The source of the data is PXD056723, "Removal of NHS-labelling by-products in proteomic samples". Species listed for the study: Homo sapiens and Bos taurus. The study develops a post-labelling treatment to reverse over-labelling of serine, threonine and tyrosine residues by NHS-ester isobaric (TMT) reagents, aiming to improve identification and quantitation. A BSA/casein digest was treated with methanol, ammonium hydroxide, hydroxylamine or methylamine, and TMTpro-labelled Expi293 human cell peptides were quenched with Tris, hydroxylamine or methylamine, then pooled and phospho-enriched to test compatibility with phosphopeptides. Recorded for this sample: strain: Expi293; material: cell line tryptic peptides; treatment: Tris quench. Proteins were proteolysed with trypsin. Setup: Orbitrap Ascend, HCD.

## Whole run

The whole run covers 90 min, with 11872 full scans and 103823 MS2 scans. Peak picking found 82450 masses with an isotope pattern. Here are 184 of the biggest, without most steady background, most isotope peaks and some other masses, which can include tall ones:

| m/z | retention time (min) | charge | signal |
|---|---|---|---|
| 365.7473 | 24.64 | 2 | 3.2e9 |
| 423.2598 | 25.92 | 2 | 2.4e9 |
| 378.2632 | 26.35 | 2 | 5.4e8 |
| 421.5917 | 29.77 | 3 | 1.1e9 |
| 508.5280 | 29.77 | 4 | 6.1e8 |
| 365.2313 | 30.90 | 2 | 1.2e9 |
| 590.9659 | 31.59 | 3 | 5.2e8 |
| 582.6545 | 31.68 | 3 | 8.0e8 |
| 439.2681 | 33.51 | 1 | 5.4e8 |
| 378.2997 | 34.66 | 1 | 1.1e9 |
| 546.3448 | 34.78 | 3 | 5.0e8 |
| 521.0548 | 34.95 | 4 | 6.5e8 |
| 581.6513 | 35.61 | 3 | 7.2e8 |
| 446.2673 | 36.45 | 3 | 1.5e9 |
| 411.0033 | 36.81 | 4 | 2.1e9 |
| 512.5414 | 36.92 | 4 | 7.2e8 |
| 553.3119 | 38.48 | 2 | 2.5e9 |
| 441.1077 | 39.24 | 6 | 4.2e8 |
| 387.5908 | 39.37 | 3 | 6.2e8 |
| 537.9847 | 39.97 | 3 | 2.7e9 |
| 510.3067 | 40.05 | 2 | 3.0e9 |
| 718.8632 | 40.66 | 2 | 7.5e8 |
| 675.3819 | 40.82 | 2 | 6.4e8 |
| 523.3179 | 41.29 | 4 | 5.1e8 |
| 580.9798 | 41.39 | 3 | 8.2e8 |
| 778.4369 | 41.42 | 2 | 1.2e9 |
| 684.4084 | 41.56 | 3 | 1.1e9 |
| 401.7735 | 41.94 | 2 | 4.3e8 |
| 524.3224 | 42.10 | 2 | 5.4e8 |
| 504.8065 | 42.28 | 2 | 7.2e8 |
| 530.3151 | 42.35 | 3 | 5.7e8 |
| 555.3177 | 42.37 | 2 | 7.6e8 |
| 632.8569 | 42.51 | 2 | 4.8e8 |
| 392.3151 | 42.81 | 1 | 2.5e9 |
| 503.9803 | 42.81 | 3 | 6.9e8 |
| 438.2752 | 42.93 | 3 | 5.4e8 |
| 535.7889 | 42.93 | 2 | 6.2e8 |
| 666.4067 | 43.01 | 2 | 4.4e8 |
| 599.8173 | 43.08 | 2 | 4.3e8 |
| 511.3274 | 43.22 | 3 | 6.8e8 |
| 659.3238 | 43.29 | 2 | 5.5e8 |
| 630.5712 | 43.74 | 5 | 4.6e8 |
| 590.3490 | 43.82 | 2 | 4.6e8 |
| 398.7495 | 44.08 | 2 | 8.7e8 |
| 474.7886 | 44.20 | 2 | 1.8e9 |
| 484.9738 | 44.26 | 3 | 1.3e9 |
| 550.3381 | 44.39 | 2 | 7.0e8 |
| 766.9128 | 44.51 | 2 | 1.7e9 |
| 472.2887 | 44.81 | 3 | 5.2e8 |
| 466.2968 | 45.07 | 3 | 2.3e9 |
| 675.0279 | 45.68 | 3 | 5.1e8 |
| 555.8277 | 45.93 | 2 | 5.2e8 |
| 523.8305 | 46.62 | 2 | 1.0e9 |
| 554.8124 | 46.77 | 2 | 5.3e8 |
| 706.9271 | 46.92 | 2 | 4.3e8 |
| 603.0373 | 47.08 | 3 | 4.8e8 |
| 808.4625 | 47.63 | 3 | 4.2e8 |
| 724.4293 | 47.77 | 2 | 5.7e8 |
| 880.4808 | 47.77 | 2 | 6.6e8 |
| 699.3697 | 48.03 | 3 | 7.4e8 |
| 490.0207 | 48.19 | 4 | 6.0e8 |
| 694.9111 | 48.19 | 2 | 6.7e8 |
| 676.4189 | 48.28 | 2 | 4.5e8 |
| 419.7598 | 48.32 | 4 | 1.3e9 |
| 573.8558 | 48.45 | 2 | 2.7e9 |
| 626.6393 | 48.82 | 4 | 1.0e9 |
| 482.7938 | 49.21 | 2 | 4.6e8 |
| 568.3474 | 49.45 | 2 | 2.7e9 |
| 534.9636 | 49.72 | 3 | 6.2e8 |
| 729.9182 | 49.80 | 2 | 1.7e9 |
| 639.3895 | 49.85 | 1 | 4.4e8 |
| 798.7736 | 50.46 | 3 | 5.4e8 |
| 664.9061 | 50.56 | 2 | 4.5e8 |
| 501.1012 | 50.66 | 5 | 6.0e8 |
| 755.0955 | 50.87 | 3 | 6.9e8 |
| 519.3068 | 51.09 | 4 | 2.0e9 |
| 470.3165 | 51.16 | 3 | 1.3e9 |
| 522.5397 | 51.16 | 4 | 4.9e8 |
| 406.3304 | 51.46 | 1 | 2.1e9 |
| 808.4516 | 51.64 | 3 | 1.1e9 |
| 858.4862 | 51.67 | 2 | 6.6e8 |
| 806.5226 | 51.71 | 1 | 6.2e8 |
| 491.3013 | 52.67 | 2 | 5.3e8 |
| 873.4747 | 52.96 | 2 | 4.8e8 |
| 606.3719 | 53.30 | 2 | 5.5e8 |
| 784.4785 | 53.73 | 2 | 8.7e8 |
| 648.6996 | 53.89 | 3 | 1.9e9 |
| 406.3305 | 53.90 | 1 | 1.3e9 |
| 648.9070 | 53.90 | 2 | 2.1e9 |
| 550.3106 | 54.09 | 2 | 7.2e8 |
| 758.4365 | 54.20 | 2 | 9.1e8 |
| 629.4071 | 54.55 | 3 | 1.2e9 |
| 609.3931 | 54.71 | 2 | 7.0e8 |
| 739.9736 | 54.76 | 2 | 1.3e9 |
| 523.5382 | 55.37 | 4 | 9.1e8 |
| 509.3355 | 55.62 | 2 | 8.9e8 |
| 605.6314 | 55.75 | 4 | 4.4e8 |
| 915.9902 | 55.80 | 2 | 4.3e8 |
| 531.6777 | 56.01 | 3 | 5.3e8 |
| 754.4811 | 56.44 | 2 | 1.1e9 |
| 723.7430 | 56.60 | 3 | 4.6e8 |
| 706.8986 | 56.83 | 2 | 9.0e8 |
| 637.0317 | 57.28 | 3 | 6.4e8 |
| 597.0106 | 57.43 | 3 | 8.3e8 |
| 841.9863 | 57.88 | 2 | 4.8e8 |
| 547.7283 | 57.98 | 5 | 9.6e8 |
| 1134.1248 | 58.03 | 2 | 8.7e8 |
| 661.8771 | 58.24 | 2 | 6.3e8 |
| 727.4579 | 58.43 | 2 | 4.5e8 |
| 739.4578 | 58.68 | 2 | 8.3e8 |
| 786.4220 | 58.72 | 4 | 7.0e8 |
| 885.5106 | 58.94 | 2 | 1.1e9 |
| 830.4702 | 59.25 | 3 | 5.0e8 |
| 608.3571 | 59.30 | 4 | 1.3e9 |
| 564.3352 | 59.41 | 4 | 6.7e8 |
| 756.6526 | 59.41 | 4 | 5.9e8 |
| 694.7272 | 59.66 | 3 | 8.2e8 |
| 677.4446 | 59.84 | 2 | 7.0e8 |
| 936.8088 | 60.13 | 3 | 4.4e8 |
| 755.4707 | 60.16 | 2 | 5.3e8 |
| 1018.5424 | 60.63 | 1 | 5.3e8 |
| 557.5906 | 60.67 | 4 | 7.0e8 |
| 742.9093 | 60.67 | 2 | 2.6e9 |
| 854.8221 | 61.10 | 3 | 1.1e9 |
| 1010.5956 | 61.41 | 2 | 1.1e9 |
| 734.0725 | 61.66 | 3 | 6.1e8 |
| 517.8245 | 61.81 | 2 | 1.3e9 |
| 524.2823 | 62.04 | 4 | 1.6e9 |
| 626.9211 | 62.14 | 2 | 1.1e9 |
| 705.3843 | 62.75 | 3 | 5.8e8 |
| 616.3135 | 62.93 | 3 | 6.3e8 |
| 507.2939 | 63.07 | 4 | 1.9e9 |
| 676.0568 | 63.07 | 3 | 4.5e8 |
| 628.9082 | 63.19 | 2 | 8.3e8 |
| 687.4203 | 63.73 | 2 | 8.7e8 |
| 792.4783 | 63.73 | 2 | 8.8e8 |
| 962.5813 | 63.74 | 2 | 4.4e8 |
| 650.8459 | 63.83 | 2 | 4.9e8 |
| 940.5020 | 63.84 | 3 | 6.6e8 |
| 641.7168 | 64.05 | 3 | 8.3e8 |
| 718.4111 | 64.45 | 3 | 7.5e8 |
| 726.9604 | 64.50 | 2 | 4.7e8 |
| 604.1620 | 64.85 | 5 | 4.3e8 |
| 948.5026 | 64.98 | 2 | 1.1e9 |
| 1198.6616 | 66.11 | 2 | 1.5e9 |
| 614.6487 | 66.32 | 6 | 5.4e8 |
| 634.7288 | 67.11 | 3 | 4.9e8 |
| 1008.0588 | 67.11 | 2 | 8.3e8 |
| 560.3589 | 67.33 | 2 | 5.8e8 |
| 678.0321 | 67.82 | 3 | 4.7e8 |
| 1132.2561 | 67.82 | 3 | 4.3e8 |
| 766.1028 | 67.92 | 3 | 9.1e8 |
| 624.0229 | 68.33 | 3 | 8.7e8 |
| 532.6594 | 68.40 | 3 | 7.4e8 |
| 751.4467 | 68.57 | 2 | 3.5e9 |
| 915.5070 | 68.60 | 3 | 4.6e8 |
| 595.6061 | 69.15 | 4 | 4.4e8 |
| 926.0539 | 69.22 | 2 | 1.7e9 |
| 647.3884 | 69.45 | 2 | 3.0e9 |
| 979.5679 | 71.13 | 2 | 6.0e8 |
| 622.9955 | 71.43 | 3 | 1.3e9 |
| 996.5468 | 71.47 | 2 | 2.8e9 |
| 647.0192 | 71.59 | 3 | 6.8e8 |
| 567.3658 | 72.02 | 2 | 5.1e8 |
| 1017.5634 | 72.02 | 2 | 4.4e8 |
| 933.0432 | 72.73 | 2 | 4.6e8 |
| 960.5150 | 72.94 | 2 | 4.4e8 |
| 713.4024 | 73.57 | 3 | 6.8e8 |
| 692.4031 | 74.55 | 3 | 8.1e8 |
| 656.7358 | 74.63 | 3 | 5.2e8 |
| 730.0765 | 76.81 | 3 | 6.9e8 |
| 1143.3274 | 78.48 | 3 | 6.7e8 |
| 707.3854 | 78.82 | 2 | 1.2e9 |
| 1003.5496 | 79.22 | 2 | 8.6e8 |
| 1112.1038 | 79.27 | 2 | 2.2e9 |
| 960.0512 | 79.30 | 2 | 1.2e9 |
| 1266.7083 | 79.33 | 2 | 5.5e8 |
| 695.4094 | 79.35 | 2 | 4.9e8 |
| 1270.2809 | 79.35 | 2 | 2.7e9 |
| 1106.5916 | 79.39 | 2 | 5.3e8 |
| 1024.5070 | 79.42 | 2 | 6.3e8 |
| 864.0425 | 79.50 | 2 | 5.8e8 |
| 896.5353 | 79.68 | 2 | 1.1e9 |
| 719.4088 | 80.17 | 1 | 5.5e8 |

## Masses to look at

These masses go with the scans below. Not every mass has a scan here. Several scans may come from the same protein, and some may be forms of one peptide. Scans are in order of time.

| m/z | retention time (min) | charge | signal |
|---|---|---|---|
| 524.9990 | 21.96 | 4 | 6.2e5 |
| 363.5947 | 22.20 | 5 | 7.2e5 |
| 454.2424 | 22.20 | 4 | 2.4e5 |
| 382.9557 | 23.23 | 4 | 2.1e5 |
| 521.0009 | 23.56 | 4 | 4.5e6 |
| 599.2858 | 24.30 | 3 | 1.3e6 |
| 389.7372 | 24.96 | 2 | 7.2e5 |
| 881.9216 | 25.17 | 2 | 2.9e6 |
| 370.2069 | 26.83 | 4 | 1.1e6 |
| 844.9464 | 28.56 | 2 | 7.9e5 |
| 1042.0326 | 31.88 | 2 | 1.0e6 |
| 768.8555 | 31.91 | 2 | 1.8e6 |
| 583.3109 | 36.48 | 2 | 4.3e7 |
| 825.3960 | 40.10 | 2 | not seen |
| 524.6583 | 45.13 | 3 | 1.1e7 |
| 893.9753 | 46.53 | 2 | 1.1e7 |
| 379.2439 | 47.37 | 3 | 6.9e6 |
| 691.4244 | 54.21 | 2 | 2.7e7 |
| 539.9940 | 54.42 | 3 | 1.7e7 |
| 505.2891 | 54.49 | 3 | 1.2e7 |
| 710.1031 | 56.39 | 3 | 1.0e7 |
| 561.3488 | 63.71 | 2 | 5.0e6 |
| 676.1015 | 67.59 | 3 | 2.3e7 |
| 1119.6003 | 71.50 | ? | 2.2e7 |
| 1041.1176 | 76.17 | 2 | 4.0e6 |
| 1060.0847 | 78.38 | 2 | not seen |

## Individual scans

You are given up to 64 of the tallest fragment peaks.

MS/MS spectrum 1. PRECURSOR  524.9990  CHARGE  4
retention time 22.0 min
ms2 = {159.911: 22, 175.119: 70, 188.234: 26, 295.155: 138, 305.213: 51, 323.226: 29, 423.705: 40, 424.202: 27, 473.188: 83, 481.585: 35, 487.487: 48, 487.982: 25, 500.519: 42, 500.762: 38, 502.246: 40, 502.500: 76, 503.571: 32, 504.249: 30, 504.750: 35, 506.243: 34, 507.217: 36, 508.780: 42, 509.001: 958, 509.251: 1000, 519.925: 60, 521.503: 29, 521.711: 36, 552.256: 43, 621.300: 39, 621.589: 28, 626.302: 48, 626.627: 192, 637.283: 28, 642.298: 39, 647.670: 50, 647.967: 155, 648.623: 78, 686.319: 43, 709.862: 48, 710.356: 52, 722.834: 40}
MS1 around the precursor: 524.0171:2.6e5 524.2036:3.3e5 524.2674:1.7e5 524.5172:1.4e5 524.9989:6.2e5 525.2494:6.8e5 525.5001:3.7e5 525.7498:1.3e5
ID: [TMTpro]-M[Oxidation]EQERQEQEERER (fairly high, 90%)
Source protein: Drebrin (DBN1, Q16643)
Fragment assignments: {"175.119": "y1", "295.155": "y4++", "423.705": "y6++", "552.256": "y8++", "506.243": "y11+++", "626.302": "b7++", "621.300": "y9-H2O++", "686.319": "y10-NH3++", "509.001": "p-CH4SO++++", "305.213": "tag ion", "509.251": "p-CH4SO++++ M+1"}

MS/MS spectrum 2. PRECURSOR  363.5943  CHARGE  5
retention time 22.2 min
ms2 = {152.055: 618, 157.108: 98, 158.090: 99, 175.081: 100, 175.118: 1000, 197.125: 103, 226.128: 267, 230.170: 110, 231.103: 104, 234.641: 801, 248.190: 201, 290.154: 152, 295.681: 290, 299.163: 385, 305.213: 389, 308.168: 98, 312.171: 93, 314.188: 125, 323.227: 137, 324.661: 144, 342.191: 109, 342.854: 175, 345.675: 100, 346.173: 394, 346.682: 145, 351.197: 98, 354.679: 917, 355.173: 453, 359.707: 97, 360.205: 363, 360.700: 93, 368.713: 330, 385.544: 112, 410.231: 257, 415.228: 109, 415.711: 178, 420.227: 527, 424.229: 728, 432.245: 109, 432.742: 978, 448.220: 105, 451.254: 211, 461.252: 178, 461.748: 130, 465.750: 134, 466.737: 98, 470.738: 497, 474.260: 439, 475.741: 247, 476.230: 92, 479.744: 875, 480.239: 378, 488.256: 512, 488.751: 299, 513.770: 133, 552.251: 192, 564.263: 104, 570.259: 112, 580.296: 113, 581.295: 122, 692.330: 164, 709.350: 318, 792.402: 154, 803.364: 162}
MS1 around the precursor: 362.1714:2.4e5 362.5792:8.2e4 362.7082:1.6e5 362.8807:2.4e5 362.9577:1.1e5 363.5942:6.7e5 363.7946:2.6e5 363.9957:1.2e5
ID: [TMTpro]-EREQQIEEHRR (high, 99%)
Source protein: Drebrin (DBN1, Q16643)
Fragment assignments: {"175.118": "y1", "234.641": "y3++", "299.163": "y4++", "420.227": "y6++", "295.681": "b2++", "360.205": "b3++", "424.229": "b4++", "488.256": "b5++", "157.108": "y1-H2O", "158.090": "y1-NH3", "314.188": "y2-NH3", "451.254": "y3-NH3", "226.128": "y3-NH3++", "580.296": "y4-NH3", "290.154": "y4-H2O++", "709.350": "y5-NH3", "354.679": "y5-H2O++", "355.173": "y5-NH3++", "475.741": "y7-NH3++", "351.197": "b3-H2O++", "415.228": "b4-H2O++", "415.711": "b4-NH3++", "479.744": "b5-NH3++", "552.251": "internal-EEHR", "305.213": "tag ion"}

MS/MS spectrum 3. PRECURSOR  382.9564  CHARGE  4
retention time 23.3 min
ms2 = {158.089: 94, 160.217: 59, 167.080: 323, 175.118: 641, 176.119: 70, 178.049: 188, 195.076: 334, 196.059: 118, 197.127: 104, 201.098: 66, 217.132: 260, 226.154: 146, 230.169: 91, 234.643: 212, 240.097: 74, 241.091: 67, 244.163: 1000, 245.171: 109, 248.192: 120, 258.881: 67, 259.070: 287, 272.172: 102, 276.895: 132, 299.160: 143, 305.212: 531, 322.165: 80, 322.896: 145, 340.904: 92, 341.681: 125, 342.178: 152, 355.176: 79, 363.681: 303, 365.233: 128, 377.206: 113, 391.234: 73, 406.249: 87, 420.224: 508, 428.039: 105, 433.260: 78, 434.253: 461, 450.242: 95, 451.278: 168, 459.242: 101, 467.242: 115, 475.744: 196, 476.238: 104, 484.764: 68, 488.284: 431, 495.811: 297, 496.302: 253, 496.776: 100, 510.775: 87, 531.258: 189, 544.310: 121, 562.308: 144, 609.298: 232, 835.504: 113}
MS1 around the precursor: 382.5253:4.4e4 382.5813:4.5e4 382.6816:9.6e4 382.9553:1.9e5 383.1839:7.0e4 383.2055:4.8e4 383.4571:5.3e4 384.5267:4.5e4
Against scan 2, the neutral mass is about 285.14 Da lighter. Shared peaks include scan 2's y1, y3++, y4++ and y6++.
ID: [TMTpro]-EQQIEEHRR (high, 99%)
Source protein: Drebrin (DBN1, Q16643)
Fragment assignments: {"175.118": "y1", "234.643": "y3++", "299.160": "y4++", "363.681": "y5++", "420.224": "y6++", "434.253": "b1", "562.308": "b2", "158.089": "y1-NH3", "355.176": "y5-NH3++", "475.744": "y7-NH3++", "544.310": "b2-H2O", "305.212": "tag ion", "176.119": "y1 M+1"}

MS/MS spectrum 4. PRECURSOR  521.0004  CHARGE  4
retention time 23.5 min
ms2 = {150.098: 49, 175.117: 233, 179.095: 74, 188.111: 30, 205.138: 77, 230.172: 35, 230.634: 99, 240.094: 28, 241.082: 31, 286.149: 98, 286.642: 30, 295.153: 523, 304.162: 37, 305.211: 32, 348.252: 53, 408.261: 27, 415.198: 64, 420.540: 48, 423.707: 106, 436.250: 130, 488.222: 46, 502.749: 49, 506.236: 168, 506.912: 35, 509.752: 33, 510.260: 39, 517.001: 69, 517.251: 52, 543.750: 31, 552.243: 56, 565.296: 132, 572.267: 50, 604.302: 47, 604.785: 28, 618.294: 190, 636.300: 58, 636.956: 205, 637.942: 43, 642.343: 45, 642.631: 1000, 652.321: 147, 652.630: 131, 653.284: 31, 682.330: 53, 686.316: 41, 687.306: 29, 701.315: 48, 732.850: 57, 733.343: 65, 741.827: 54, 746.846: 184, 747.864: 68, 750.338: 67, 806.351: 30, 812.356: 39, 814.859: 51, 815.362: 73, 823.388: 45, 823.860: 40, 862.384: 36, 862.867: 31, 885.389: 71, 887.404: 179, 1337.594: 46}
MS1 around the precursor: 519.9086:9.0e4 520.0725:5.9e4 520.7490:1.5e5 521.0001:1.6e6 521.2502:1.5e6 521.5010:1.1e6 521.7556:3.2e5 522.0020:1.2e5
Against scan 1, the neutral mass is about 15.99 Da lighter. Recurring here: that scan's y1, y4++, y6++, y8++ and y11+++. Shifted by that mass, divided by the ion's charge: that scan's b7++ to 618.294.
ID: [TMTpro]-MEQERQEQEERER (high, 99%)
Source protein: Drebrin (DBN1, Q16643)
Fragment assignments: {"175.117": "y1", "304.162": "y2", "230.634": "y3++", "295.153": "y4++", "423.707": "y6++", "488.222": "y7++", "552.243": "y8++", "420.540": "y9+++", "506.236": "y11+++", "823.388": "y12++", "436.250": "b1", "565.296": "b2", "618.294": "b7++", "682.330": "b8++", "746.846": "b9++", "636.300": "b12+++", "286.149": "y2-H2O", "572.267": "y4-NH3", "286.642": "y4-NH3++", "701.315": "y5-NH3", "415.198": "y6-NH3++", "543.750": "y8-NH3++", "686.316": "y10-NH3++", "750.338": "y11-NH3++", "814.859": "y12-NH3++", "408.261": "a1", "305.211": "tag ion", "815.362": "y12-NH3++ M+1"}

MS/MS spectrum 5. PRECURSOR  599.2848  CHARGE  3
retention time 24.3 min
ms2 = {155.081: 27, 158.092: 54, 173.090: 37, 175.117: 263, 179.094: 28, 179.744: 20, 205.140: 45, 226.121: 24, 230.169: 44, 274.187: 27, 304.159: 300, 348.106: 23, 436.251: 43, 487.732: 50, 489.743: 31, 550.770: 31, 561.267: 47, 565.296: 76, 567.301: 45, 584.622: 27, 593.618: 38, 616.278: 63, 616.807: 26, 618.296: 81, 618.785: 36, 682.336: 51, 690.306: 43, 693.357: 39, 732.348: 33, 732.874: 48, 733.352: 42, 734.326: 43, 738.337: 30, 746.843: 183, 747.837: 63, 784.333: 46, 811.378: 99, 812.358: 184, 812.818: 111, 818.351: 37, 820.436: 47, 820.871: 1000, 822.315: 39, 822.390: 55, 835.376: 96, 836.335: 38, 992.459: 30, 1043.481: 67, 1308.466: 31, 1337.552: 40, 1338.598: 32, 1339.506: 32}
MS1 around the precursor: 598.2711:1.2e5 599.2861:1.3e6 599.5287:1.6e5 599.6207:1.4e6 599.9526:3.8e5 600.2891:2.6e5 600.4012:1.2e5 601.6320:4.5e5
Compared with scan 4, this peptide measures about 285.14 Da lighter. Recurring here: scan 4's b1, b2, b7++, b8++, b9++, y1 and y2.
ID: [TMTpro]-MEQERQEQEER (high, 99%)
Source protein: Drebrin (DBN1, Q16643)
Fragment assignments: {"175.117": "y1", "304.159": "y2", "561.267": "y4", "690.306": "y5", "818.351": "y6", "487.732": "y7++", "616.278": "y9++", "436.251": "b1", "565.296": "b2", "693.357": "b3", "822.390": "b4", "489.743": "b5++", "618.296": "b7++", "682.336": "b8++", "746.843": "b9++", "811.378": "b10++", "158.092": "y1-NH3", "738.337": "b9-NH3++", "593.618": "p-NH3+++"}

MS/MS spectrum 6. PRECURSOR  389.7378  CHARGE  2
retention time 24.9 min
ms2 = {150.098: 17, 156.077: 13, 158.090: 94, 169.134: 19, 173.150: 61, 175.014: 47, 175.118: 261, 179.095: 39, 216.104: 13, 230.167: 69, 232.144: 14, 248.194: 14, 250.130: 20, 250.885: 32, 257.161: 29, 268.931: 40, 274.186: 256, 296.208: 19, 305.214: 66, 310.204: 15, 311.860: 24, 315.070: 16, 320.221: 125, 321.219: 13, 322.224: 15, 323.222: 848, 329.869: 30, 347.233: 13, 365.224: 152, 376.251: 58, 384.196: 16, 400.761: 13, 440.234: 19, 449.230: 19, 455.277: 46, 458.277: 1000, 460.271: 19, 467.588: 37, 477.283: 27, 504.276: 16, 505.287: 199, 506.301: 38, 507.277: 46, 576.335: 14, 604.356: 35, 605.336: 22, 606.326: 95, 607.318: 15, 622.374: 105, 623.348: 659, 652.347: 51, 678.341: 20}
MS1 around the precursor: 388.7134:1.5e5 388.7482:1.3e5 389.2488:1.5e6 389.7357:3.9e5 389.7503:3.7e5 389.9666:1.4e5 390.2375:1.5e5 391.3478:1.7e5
ID: no peptide assigned

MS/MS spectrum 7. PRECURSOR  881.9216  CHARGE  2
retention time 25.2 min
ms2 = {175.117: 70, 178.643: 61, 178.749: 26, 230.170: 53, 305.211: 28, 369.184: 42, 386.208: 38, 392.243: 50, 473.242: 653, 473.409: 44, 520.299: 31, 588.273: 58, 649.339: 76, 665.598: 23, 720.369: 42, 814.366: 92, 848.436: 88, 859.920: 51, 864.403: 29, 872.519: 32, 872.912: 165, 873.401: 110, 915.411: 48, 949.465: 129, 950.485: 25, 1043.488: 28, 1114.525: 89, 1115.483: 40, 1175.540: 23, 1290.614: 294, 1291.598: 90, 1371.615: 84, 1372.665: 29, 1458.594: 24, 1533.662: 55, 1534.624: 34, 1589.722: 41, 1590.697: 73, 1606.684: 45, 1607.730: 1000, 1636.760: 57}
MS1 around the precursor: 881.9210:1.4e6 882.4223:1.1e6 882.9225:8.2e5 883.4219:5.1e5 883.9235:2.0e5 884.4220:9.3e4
ID: [TMTpro]-SGAEAQTPEDSPNR (high, 99%)
Source protein: Trans-Golgi network integral membrane protein 2 (TGOLN2, O43493)
Fragment assignments: {"175.117": "y1", "386.208": "y3", "473.242": "y4", "588.273": "y5", "814.366": "y7", "915.411": "y8", "1043.488": "y9", "1114.525": "y10", "1371.615": "y13", "392.243": "b1", "520.299": "b3", "649.339": "b4", "720.369": "b5", "848.436": "b6", "949.465": "b7", "1290.614": "b10", "369.184": "y3-NH3", "872.912": "p-H2O++", "873.401": "p-NH3++", "305.211": "tag ion"}

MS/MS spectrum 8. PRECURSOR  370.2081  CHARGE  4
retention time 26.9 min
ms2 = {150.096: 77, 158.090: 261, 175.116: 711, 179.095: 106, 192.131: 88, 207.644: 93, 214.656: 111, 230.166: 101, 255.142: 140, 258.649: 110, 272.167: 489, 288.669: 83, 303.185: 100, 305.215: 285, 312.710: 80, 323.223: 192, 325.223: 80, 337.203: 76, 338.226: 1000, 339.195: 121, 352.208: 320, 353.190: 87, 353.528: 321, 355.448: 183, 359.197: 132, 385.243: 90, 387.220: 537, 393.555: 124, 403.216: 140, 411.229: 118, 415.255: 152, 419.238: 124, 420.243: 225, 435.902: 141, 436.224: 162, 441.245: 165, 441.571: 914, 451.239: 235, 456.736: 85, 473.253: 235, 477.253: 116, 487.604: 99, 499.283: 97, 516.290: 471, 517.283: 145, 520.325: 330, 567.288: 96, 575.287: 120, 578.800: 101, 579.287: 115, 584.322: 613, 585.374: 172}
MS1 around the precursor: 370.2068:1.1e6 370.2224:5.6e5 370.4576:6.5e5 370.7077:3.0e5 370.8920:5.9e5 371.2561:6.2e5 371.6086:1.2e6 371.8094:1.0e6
ID: [TMTpro]-DRETRPFPR (high, 98%)
Source protein: Kinesin-like protein KIF1A (KIF1A, Q12756)
Fragment assignments: {"175.116": "y1", "272.167": "y2", "419.238": "y3", "516.290": "y4", "258.649": "y4++", "387.220": "y6++", "353.528": "y8+++", "420.243": "b1", "288.669": "b2++", "353.190": "b3++", "158.090": "y1-NH3", "255.142": "y2-NH3", "473.253": "b5-NH3++"}

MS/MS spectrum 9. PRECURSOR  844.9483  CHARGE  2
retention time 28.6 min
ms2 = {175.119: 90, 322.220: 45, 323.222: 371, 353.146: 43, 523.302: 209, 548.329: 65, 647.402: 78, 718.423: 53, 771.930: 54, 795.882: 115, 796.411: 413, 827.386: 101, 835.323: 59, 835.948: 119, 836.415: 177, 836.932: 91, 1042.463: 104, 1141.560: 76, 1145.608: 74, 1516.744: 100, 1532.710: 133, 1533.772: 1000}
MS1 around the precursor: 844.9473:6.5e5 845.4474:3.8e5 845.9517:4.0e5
ID: [TMTpro]-GSVVAQGNGAPASNR (fairly high, 90%)
Source protein: Adiponectin receptor protein 1 (ADIPOR1, Q96A54)
Fragment assignments: {"175.119": "y1", "1141.560": "y12", "548.329": "b3", "647.402": "b4", "718.423": "b5", "1145.608": "b10", "835.948": "p-H2O++"}

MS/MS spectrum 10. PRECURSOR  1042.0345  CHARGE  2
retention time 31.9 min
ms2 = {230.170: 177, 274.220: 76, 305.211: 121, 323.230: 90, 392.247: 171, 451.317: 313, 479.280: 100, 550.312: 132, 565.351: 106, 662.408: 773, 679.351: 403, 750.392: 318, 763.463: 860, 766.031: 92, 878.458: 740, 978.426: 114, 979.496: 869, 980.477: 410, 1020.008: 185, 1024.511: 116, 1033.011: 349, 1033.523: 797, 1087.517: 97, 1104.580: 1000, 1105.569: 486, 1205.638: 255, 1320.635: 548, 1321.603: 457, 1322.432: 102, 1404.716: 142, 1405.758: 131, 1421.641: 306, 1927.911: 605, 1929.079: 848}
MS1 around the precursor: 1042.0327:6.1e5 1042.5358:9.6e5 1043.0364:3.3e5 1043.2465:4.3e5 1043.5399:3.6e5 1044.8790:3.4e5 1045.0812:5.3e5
ID: [TMTpro]-SSAEAQTPEDTPNK[TMTpro] (high, 99%)
Source protein: Trans-Golgi network integral membrane protein 2 (TGOLN2, O43493)
Fragment assignments: {"451.317": "y1", "662.408": "y3", "763.463": "y4", "1104.580": "y7", "1205.638": "y8", "1404.716": "y10", "392.247": "b1", "479.280": "b2", "550.312": "b3", "679.351": "b4", "750.392": "b5", "878.458": "b6", "979.496": "b7", "1320.635": "b10", "1033.523": "p-NH3++", "305.211": "tag ion"}

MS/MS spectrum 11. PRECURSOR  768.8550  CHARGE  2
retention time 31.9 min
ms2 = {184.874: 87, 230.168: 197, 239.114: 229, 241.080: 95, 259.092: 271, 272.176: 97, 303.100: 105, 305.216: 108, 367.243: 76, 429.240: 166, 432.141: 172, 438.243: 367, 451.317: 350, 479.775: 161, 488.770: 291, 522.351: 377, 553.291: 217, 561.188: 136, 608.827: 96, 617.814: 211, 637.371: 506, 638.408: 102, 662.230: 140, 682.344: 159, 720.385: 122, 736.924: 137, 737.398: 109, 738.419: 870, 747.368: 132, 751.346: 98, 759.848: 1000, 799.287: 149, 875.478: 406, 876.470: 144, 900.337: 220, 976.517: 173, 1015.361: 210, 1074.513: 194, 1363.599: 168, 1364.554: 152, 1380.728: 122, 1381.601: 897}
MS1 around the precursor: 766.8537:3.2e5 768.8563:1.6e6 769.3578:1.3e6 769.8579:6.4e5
ID: [Acetyl]-MEEETHTDAK[TMTpro] (high, 99%)
Source protein: Exosome complex component RRP46 (EXOSC5, Q9NQT4)
Fragment assignments: {"451.317": "y1", "522.351": "y2", "738.419": "y4", "875.478": "y5", "438.243": "y5++", "488.770": "y6++", "553.291": "y7++", "617.814": "y8++", "303.100": "b2", "432.141": "b3", "561.188": "b4", "662.230": "b5", "799.287": "b6", "900.337": "b7", "1015.361": "b8", "429.240": "y5-H2O++", "759.848": "p-H2O++", "239.114": "internal-TH", "241.080": "internal-EE-H2O", "259.092": "internal-EE"}

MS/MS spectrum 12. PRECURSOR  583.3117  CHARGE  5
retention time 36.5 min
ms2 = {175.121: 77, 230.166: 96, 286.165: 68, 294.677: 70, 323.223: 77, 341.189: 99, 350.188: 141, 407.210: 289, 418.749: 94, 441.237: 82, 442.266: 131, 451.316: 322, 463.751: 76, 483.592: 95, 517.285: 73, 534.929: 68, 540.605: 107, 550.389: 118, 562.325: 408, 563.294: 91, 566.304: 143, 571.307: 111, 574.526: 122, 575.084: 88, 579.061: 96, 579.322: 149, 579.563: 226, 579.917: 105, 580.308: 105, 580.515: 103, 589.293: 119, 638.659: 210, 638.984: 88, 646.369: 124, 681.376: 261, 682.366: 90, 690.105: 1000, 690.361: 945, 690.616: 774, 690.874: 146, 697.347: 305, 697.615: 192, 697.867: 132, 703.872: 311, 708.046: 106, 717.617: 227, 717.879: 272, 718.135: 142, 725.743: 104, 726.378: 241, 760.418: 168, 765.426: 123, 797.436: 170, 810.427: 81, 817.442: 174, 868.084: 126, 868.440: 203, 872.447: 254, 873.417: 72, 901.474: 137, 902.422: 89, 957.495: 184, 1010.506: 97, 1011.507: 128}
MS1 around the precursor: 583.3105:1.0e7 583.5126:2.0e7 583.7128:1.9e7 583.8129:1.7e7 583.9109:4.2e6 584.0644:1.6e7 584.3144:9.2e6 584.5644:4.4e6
ID: no reliable match

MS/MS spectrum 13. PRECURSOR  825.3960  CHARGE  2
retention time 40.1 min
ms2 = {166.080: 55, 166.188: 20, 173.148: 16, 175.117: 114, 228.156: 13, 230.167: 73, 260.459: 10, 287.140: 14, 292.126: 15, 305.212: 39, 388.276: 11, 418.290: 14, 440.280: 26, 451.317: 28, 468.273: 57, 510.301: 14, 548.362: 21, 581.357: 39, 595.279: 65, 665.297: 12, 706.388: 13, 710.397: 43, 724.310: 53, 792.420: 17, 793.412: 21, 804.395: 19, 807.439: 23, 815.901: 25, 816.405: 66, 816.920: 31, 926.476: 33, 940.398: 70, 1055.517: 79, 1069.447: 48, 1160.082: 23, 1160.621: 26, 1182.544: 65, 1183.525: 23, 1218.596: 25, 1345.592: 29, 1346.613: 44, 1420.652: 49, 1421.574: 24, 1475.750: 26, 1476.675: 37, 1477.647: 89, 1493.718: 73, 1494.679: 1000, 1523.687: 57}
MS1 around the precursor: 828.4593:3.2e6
ID: [TMTpro]-YLESEEYQER (high, 99%)
Source protein: Small ribosomal subunit protein mS40 (MRPS18B, Q9Y676)
Fragment assignments: {"175.117": "y1", "595.279": "y4", "940.398": "y7", "1069.447": "y8", "1182.544": "y9", "468.273": "b1", "581.357": "b2", "710.397": "b3", "926.476": "b5", "1055.517": "b6", "1218.596": "b7", "287.140": "y2-NH3", "440.280": "a1", "816.405": "p-H2O++", "305.212": "tag ion"}

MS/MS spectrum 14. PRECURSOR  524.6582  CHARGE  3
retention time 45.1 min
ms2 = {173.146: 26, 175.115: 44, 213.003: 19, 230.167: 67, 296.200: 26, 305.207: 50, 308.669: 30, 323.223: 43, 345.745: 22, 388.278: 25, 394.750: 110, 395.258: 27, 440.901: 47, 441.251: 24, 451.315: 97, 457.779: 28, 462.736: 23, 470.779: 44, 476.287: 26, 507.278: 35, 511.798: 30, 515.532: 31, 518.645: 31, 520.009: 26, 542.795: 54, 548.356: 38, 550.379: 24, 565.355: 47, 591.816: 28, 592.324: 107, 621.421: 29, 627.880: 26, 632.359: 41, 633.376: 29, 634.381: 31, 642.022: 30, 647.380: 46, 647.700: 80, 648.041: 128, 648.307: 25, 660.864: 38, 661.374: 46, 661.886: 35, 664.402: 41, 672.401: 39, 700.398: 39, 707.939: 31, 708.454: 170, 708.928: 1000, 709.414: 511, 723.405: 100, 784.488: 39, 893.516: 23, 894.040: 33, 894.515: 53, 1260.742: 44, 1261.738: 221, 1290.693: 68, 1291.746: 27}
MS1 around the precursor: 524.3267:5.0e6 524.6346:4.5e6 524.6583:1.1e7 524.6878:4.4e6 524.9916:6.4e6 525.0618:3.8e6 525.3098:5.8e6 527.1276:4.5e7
ID: [TMTpro]-RVIDYAVK[TMTpro] (fairly high, 90%)
Source protein: Electron transfer flavoprotein subunit beta (ETFB, P38117)
Fragment assignments: {"451.315": "y1", "550.379": "y2", "621.421": "y3", "784.488": "y4", "394.750": "b4++", "476.287": "b5++", "511.798": "b6++", "441.251": "y5-H2O++"}

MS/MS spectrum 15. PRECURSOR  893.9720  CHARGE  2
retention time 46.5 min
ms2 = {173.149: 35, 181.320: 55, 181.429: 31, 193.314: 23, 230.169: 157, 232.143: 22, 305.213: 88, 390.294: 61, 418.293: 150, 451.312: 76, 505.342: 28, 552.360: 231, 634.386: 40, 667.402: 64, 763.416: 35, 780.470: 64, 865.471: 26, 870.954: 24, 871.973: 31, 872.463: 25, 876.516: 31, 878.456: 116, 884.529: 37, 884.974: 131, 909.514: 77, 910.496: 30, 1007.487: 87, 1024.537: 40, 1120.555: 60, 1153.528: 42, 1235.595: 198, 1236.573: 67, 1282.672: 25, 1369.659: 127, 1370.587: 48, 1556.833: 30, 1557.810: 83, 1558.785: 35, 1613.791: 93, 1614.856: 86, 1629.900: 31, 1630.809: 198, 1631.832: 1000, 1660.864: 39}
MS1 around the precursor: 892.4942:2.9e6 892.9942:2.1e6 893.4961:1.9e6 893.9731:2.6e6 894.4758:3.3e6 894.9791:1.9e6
ID: [TMTpro]-ISEEDELDTK[TMTpro] (high, 99%)
Source protein: Astrocytic phosphoprotein PEA-15 (PEA15, Q15121)
Fragment assignments: {"451.312": "y1", "552.360": "y2", "667.402": "y3", "780.470": "y4", "909.514": "y5", "1024.537": "y6", "1369.659": "y9", "418.293": "b1", "634.386": "b3", "763.416": "b4", "878.456": "b5", "1007.487": "b6", "1120.555": "b7", "1235.595": "b8", "390.294": "a1", "884.974": "p-H2O++", "305.213": "tag ion"}

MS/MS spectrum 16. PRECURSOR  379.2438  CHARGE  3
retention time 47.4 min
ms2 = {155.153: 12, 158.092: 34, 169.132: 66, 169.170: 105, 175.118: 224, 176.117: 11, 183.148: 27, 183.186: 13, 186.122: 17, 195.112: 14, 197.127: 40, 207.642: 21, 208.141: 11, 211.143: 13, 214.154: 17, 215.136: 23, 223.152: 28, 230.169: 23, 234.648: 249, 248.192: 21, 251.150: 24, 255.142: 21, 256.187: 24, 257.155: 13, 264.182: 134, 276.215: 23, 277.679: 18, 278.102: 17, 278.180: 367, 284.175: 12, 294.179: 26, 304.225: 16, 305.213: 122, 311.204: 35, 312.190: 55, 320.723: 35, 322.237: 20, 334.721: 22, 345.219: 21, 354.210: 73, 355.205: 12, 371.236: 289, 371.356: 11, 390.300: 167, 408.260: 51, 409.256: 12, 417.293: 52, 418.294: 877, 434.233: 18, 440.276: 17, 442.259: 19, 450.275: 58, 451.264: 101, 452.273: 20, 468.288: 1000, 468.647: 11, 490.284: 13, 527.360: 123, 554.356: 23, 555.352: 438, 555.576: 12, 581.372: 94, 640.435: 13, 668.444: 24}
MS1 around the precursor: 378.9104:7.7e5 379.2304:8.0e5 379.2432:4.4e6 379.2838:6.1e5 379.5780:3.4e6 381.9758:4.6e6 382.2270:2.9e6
ID: [TMTpro]-LHLPPVR (medium, 65%)
Source protein: Alpha-2-macroglobulin receptor-associated protein (LRPAP1, P30533), if the peptide is right
Fragment assignments: {"175.118": "y1", "371.236": "y3", "186.122": "y3++", "468.288": "y4", "234.648": "y4++", "581.372": "y5", "418.294": "b1", "555.352": "b2", "278.180": "b2++", "334.721": "b3++", "158.092": "y1-NH3", "354.210": "y3-NH3", "450.275": "y4-H2O", "451.264": "y4-NH3", "390.300": "a1", "527.360": "a2", "640.435": "a3", "169.132": "internal-PV-CO", "183.148": "internal-LP-CO", "195.112": "internal-PP", "197.127": "internal-PV", "211.143": "internal-LP", "223.152": "internal-HL-CO", "251.150": "internal-HL", "294.179": "internal-PPV", "305.213": "tag ion"}

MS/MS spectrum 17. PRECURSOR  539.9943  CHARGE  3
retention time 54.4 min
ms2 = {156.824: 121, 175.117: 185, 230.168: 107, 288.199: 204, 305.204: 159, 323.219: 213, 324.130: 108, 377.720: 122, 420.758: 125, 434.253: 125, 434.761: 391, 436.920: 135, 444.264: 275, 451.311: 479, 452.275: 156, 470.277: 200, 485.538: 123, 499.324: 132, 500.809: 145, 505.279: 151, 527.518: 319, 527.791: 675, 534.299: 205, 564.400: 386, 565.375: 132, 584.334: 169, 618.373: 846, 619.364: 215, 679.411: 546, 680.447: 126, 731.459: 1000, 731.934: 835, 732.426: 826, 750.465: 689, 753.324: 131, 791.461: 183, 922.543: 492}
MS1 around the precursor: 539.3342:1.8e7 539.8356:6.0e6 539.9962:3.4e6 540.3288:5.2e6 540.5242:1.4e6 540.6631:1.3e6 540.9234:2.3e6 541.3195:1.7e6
ID: [TMTpro]-LAELHADLK[TMTpro] (high, 99%)
Source protein: Alpha-2-macroglobulin receptor-associated protein (LRPAP1, P30533)
Fragment assignments: {"451.311": "y1", "564.400": "y2", "750.465": "y4", "444.264": "y5++", "500.809": "y6++", "618.373": "b3", "731.459": "b4", "434.761": "b5++", "470.277": "b6++", "527.791": "b7++", "584.334": "b8++", "324.130": "internal-HAD"}

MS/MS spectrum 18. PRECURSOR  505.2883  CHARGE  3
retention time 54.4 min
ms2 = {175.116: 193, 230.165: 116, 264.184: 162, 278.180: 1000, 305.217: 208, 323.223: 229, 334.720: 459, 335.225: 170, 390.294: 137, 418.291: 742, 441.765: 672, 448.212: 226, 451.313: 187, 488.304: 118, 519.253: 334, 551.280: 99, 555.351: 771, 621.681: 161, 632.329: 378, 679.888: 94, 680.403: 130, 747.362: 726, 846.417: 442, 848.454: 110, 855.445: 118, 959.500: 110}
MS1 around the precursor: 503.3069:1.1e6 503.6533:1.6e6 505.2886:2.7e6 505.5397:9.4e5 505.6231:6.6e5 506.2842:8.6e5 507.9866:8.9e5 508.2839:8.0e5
ID: [TMTpro]-LHLVDLAGSER (fairly high, 95%)
Source protein: Chromosome-associated kinesin KIF4A (KIF4A, O95239) (or a close relative)
Fragment assignments: {"175.116": "y1", "448.212": "y4", "519.253": "y5", "632.329": "y6", "747.362": "y7", "846.417": "y8", "959.500": "y9", "418.291": "b1", "555.351": "b2", "278.180": "b2++", "334.720": "b3++", "441.765": "b5++", "390.294": "a1"}

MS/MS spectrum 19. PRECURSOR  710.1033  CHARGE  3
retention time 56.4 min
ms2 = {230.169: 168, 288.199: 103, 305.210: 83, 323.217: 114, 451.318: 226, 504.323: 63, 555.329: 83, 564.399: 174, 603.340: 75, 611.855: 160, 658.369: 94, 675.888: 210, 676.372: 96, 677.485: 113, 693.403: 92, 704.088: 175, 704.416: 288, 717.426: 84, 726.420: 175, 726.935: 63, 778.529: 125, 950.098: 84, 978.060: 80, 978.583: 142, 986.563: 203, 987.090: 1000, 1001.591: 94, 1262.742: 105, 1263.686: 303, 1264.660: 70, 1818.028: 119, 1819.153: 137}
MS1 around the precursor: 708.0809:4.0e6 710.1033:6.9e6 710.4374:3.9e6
ID: [TMTpro]-EK[TMTpro]ENIQTLLK[TMTpro] (high, 99%)
Source protein: Ankycorbin (RAI14, Q9P0K7)
Fragment assignments: {"451.318": "y1", "564.399": "y2", "677.485": "y3", "778.529": "y4", "1262.742": "y8", "555.329": "b4++", "611.855": "b5++", "675.888": "b6++", "726.420": "b7++", "978.583": "b3-NH3", "603.340": "b5-NH3++", "717.426": "b7-H2O++", "704.088": "p-H2O+++", "704.416": "p-NH3+++", "305.210": "tag ion"}

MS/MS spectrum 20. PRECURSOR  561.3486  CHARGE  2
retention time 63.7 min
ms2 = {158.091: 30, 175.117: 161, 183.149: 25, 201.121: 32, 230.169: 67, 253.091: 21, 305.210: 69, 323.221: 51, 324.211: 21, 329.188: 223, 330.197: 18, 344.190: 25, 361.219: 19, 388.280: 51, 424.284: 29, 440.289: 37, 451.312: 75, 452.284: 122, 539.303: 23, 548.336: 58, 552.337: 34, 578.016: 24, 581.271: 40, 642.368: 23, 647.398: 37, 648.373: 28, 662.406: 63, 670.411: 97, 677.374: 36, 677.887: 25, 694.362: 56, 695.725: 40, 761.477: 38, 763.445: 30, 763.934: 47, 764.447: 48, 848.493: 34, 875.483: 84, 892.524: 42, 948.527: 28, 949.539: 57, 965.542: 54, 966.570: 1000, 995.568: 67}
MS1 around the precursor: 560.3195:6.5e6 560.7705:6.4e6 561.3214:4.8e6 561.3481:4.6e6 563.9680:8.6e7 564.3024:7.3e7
ID: no reliable match

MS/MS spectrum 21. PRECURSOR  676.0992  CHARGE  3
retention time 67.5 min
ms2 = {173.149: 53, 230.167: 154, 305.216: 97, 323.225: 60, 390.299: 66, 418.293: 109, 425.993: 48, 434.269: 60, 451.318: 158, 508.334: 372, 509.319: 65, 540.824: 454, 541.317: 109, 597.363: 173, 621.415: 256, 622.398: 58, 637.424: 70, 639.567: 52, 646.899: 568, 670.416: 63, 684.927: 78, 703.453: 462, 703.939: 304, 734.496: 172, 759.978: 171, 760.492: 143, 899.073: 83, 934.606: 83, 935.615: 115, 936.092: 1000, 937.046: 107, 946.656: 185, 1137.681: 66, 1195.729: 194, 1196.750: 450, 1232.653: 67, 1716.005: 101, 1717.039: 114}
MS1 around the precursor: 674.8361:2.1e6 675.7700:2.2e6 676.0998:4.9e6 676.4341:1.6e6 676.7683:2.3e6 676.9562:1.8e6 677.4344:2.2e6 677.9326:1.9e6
ID: [TMTpro]-EK[TMTpro]VDLVLLGK[TMTpro] (high, 99%)
Source protein: Electron transfer flavoprotein subunit beta (ETFB, P38117)
Fragment assignments: {"451.318": "y1", "508.334": "y2", "621.415": "y3", "734.496": "y4", "946.656": "y6", "540.824": "b4++", "597.363": "b5++", "646.899": "b6++", "703.453": "b7++", "759.978": "b8++", "670.416": "p-NH3+++"}

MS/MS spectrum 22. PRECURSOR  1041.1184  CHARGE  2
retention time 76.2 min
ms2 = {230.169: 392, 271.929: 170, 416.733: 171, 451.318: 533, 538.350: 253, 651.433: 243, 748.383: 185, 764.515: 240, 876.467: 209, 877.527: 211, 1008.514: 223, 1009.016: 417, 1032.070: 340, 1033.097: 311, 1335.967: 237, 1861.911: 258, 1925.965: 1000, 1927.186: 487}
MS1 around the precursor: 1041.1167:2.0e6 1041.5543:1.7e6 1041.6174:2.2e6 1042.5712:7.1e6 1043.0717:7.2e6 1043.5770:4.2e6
ID: [TMTpro]-LSENAGIQSLLLSK[TMTpro] (fairly high, 90%)
Source protein: Ankycorbin (RAI14, Q9P0K7)
Fragment assignments: {"451.318": "y1", "538.350": "y2", "651.433": "y3", "764.515": "y4", "876.467": "b6"}

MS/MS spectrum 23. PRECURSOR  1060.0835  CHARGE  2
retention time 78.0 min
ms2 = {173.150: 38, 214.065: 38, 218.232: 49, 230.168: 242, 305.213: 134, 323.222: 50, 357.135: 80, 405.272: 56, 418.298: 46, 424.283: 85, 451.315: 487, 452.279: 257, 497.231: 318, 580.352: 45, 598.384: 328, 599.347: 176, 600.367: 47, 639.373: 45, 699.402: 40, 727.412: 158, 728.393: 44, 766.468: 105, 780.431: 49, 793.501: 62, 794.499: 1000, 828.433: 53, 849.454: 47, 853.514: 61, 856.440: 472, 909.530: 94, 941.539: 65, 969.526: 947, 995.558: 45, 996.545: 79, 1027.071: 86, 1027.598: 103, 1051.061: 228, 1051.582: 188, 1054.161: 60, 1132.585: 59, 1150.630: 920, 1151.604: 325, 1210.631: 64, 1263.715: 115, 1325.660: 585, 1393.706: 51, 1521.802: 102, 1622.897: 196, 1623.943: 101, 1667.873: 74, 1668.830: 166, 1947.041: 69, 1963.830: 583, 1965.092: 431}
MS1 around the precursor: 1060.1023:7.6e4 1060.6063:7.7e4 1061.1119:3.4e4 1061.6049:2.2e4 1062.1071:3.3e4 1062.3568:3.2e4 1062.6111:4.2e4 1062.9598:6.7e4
ID: [TMTpro]-FFQELPGSDPVFK[TMTpro] (high, 99%)
Source protein: Pyridoxal-dependent decarboxylase domain-containing protein 1 (PDXDC1, Q6P996) (or a close relative)
Fragment assignments: {"451.315": "y1", "598.384": "y2", "794.499": "y4", "909.530": "y5", "996.545": "y6", "1150.630": "y8", "1263.715": "y9", "1667.873": "y12", "452.279": "b1", "599.347": "b2", "727.412": "b3", "856.440": "b4", "969.526": "b5", "1210.631": "b8", "1325.660": "b9", "1668.830": "b12", "424.283": "a1", "699.402": "a3", "941.539": "a5", "1051.061": "p-H2O++", "1051.582": "p-NH3++", "357.135": "internal-PGSD", "305.213": "tag ion"}

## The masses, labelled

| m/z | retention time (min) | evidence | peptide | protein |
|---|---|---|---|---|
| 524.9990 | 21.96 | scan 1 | [TMTpro]-M[Oxidation]EQERQEQEERER | DBN1 |
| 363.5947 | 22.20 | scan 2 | [TMTpro]-EREQQIEEHRR | DBN1 |
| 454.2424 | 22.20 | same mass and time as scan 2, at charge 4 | [TMTpro]-EREQQIEEHRR | DBN1 |
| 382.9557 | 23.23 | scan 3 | [TMTpro]-EQQIEEHRR | DBN1 |
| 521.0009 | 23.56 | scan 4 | [TMTpro]-MEQERQEQEERER | DBN1 |
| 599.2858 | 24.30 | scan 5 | [TMTpro]-MEQERQEQEER | DBN1 |
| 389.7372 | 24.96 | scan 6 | unassigned | - |
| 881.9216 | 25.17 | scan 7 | [TMTpro]-SGAEAQTPEDSPNR | TGOLN2 |
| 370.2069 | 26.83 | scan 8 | [TMTpro]-DRETRPFPR | KIF1A |
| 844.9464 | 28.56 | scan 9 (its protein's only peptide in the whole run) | [TMTpro]-GSVVAQGNGAPASNR | ADIPOR1 (rests on one peptide) |
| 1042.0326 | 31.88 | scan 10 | [TMTpro]-SSAEAQTPEDTPNK[TMTpro] | TGOLN2 |
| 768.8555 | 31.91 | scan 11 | [Acetyl]-MEEETHTDAK[TMTpro] | EXOSC5 |
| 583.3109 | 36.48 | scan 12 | unassigned | - |
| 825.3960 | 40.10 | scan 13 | [TMTpro]-YLESEEYQER | MRPS18B |
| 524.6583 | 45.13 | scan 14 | [TMTpro]-RVIDYAVK[TMTpro] | ETFB |
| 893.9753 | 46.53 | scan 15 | [TMTpro]-ISEEDELDTK[TMTpro] | PEA15 |
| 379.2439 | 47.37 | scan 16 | [TMTpro]-LHLPPVR (uncertain) | LRPAP1, if the peptide is right |
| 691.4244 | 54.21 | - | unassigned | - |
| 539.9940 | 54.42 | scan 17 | [TMTpro]-LAELHADLK[TMTpro] | LRPAP1 |
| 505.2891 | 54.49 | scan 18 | [TMTpro]-LHLVDLAGSER | KIF4A (or a close relative) |
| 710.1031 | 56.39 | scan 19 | [TMTpro]-EK[TMTpro]ENIQTLLK[TMTpro] | RAI14 |
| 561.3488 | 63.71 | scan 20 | unassigned | - |
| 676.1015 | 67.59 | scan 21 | [TMTpro]-EK[TMTpro]VDLVLLGK[TMTpro] | ETFB |
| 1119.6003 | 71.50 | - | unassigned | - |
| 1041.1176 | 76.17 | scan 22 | [TMTpro]-LSENAGIQSLLLSK[TMTpro] | RAI14 |
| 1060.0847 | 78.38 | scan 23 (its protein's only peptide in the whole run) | [TMTpro]-FFQELPGSDPVFK[TMTpro] | PDXDC1 (or a close relative) (rests on one peptide) |

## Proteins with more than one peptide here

- Scans 1, 2, 3, 4 and 5: 4 peptides of Drebrin (DBN1, Q16643). These scans cover residues 211-223 and 227-237 of its 649 residues.
- Scans 7 and 10: 2 peptides of Trans-Golgi network integral membrane protein 2 (TGOLN2, O43493). These scans cover residues 70-83 and 140-153 of its 437 residues.
- Scans 14 and 21: 2 peptides of Electron transfer flavoprotein subunit beta (ETFB, P38117). These scans cover residues 12-19 and 115-124 of its 255 residues.
- Scans 19 and 22: 2 peptides of Ankycorbin (RAI14, Q9P0K7). These scans cover residues 227-240 and 834-843 of its 980 residues.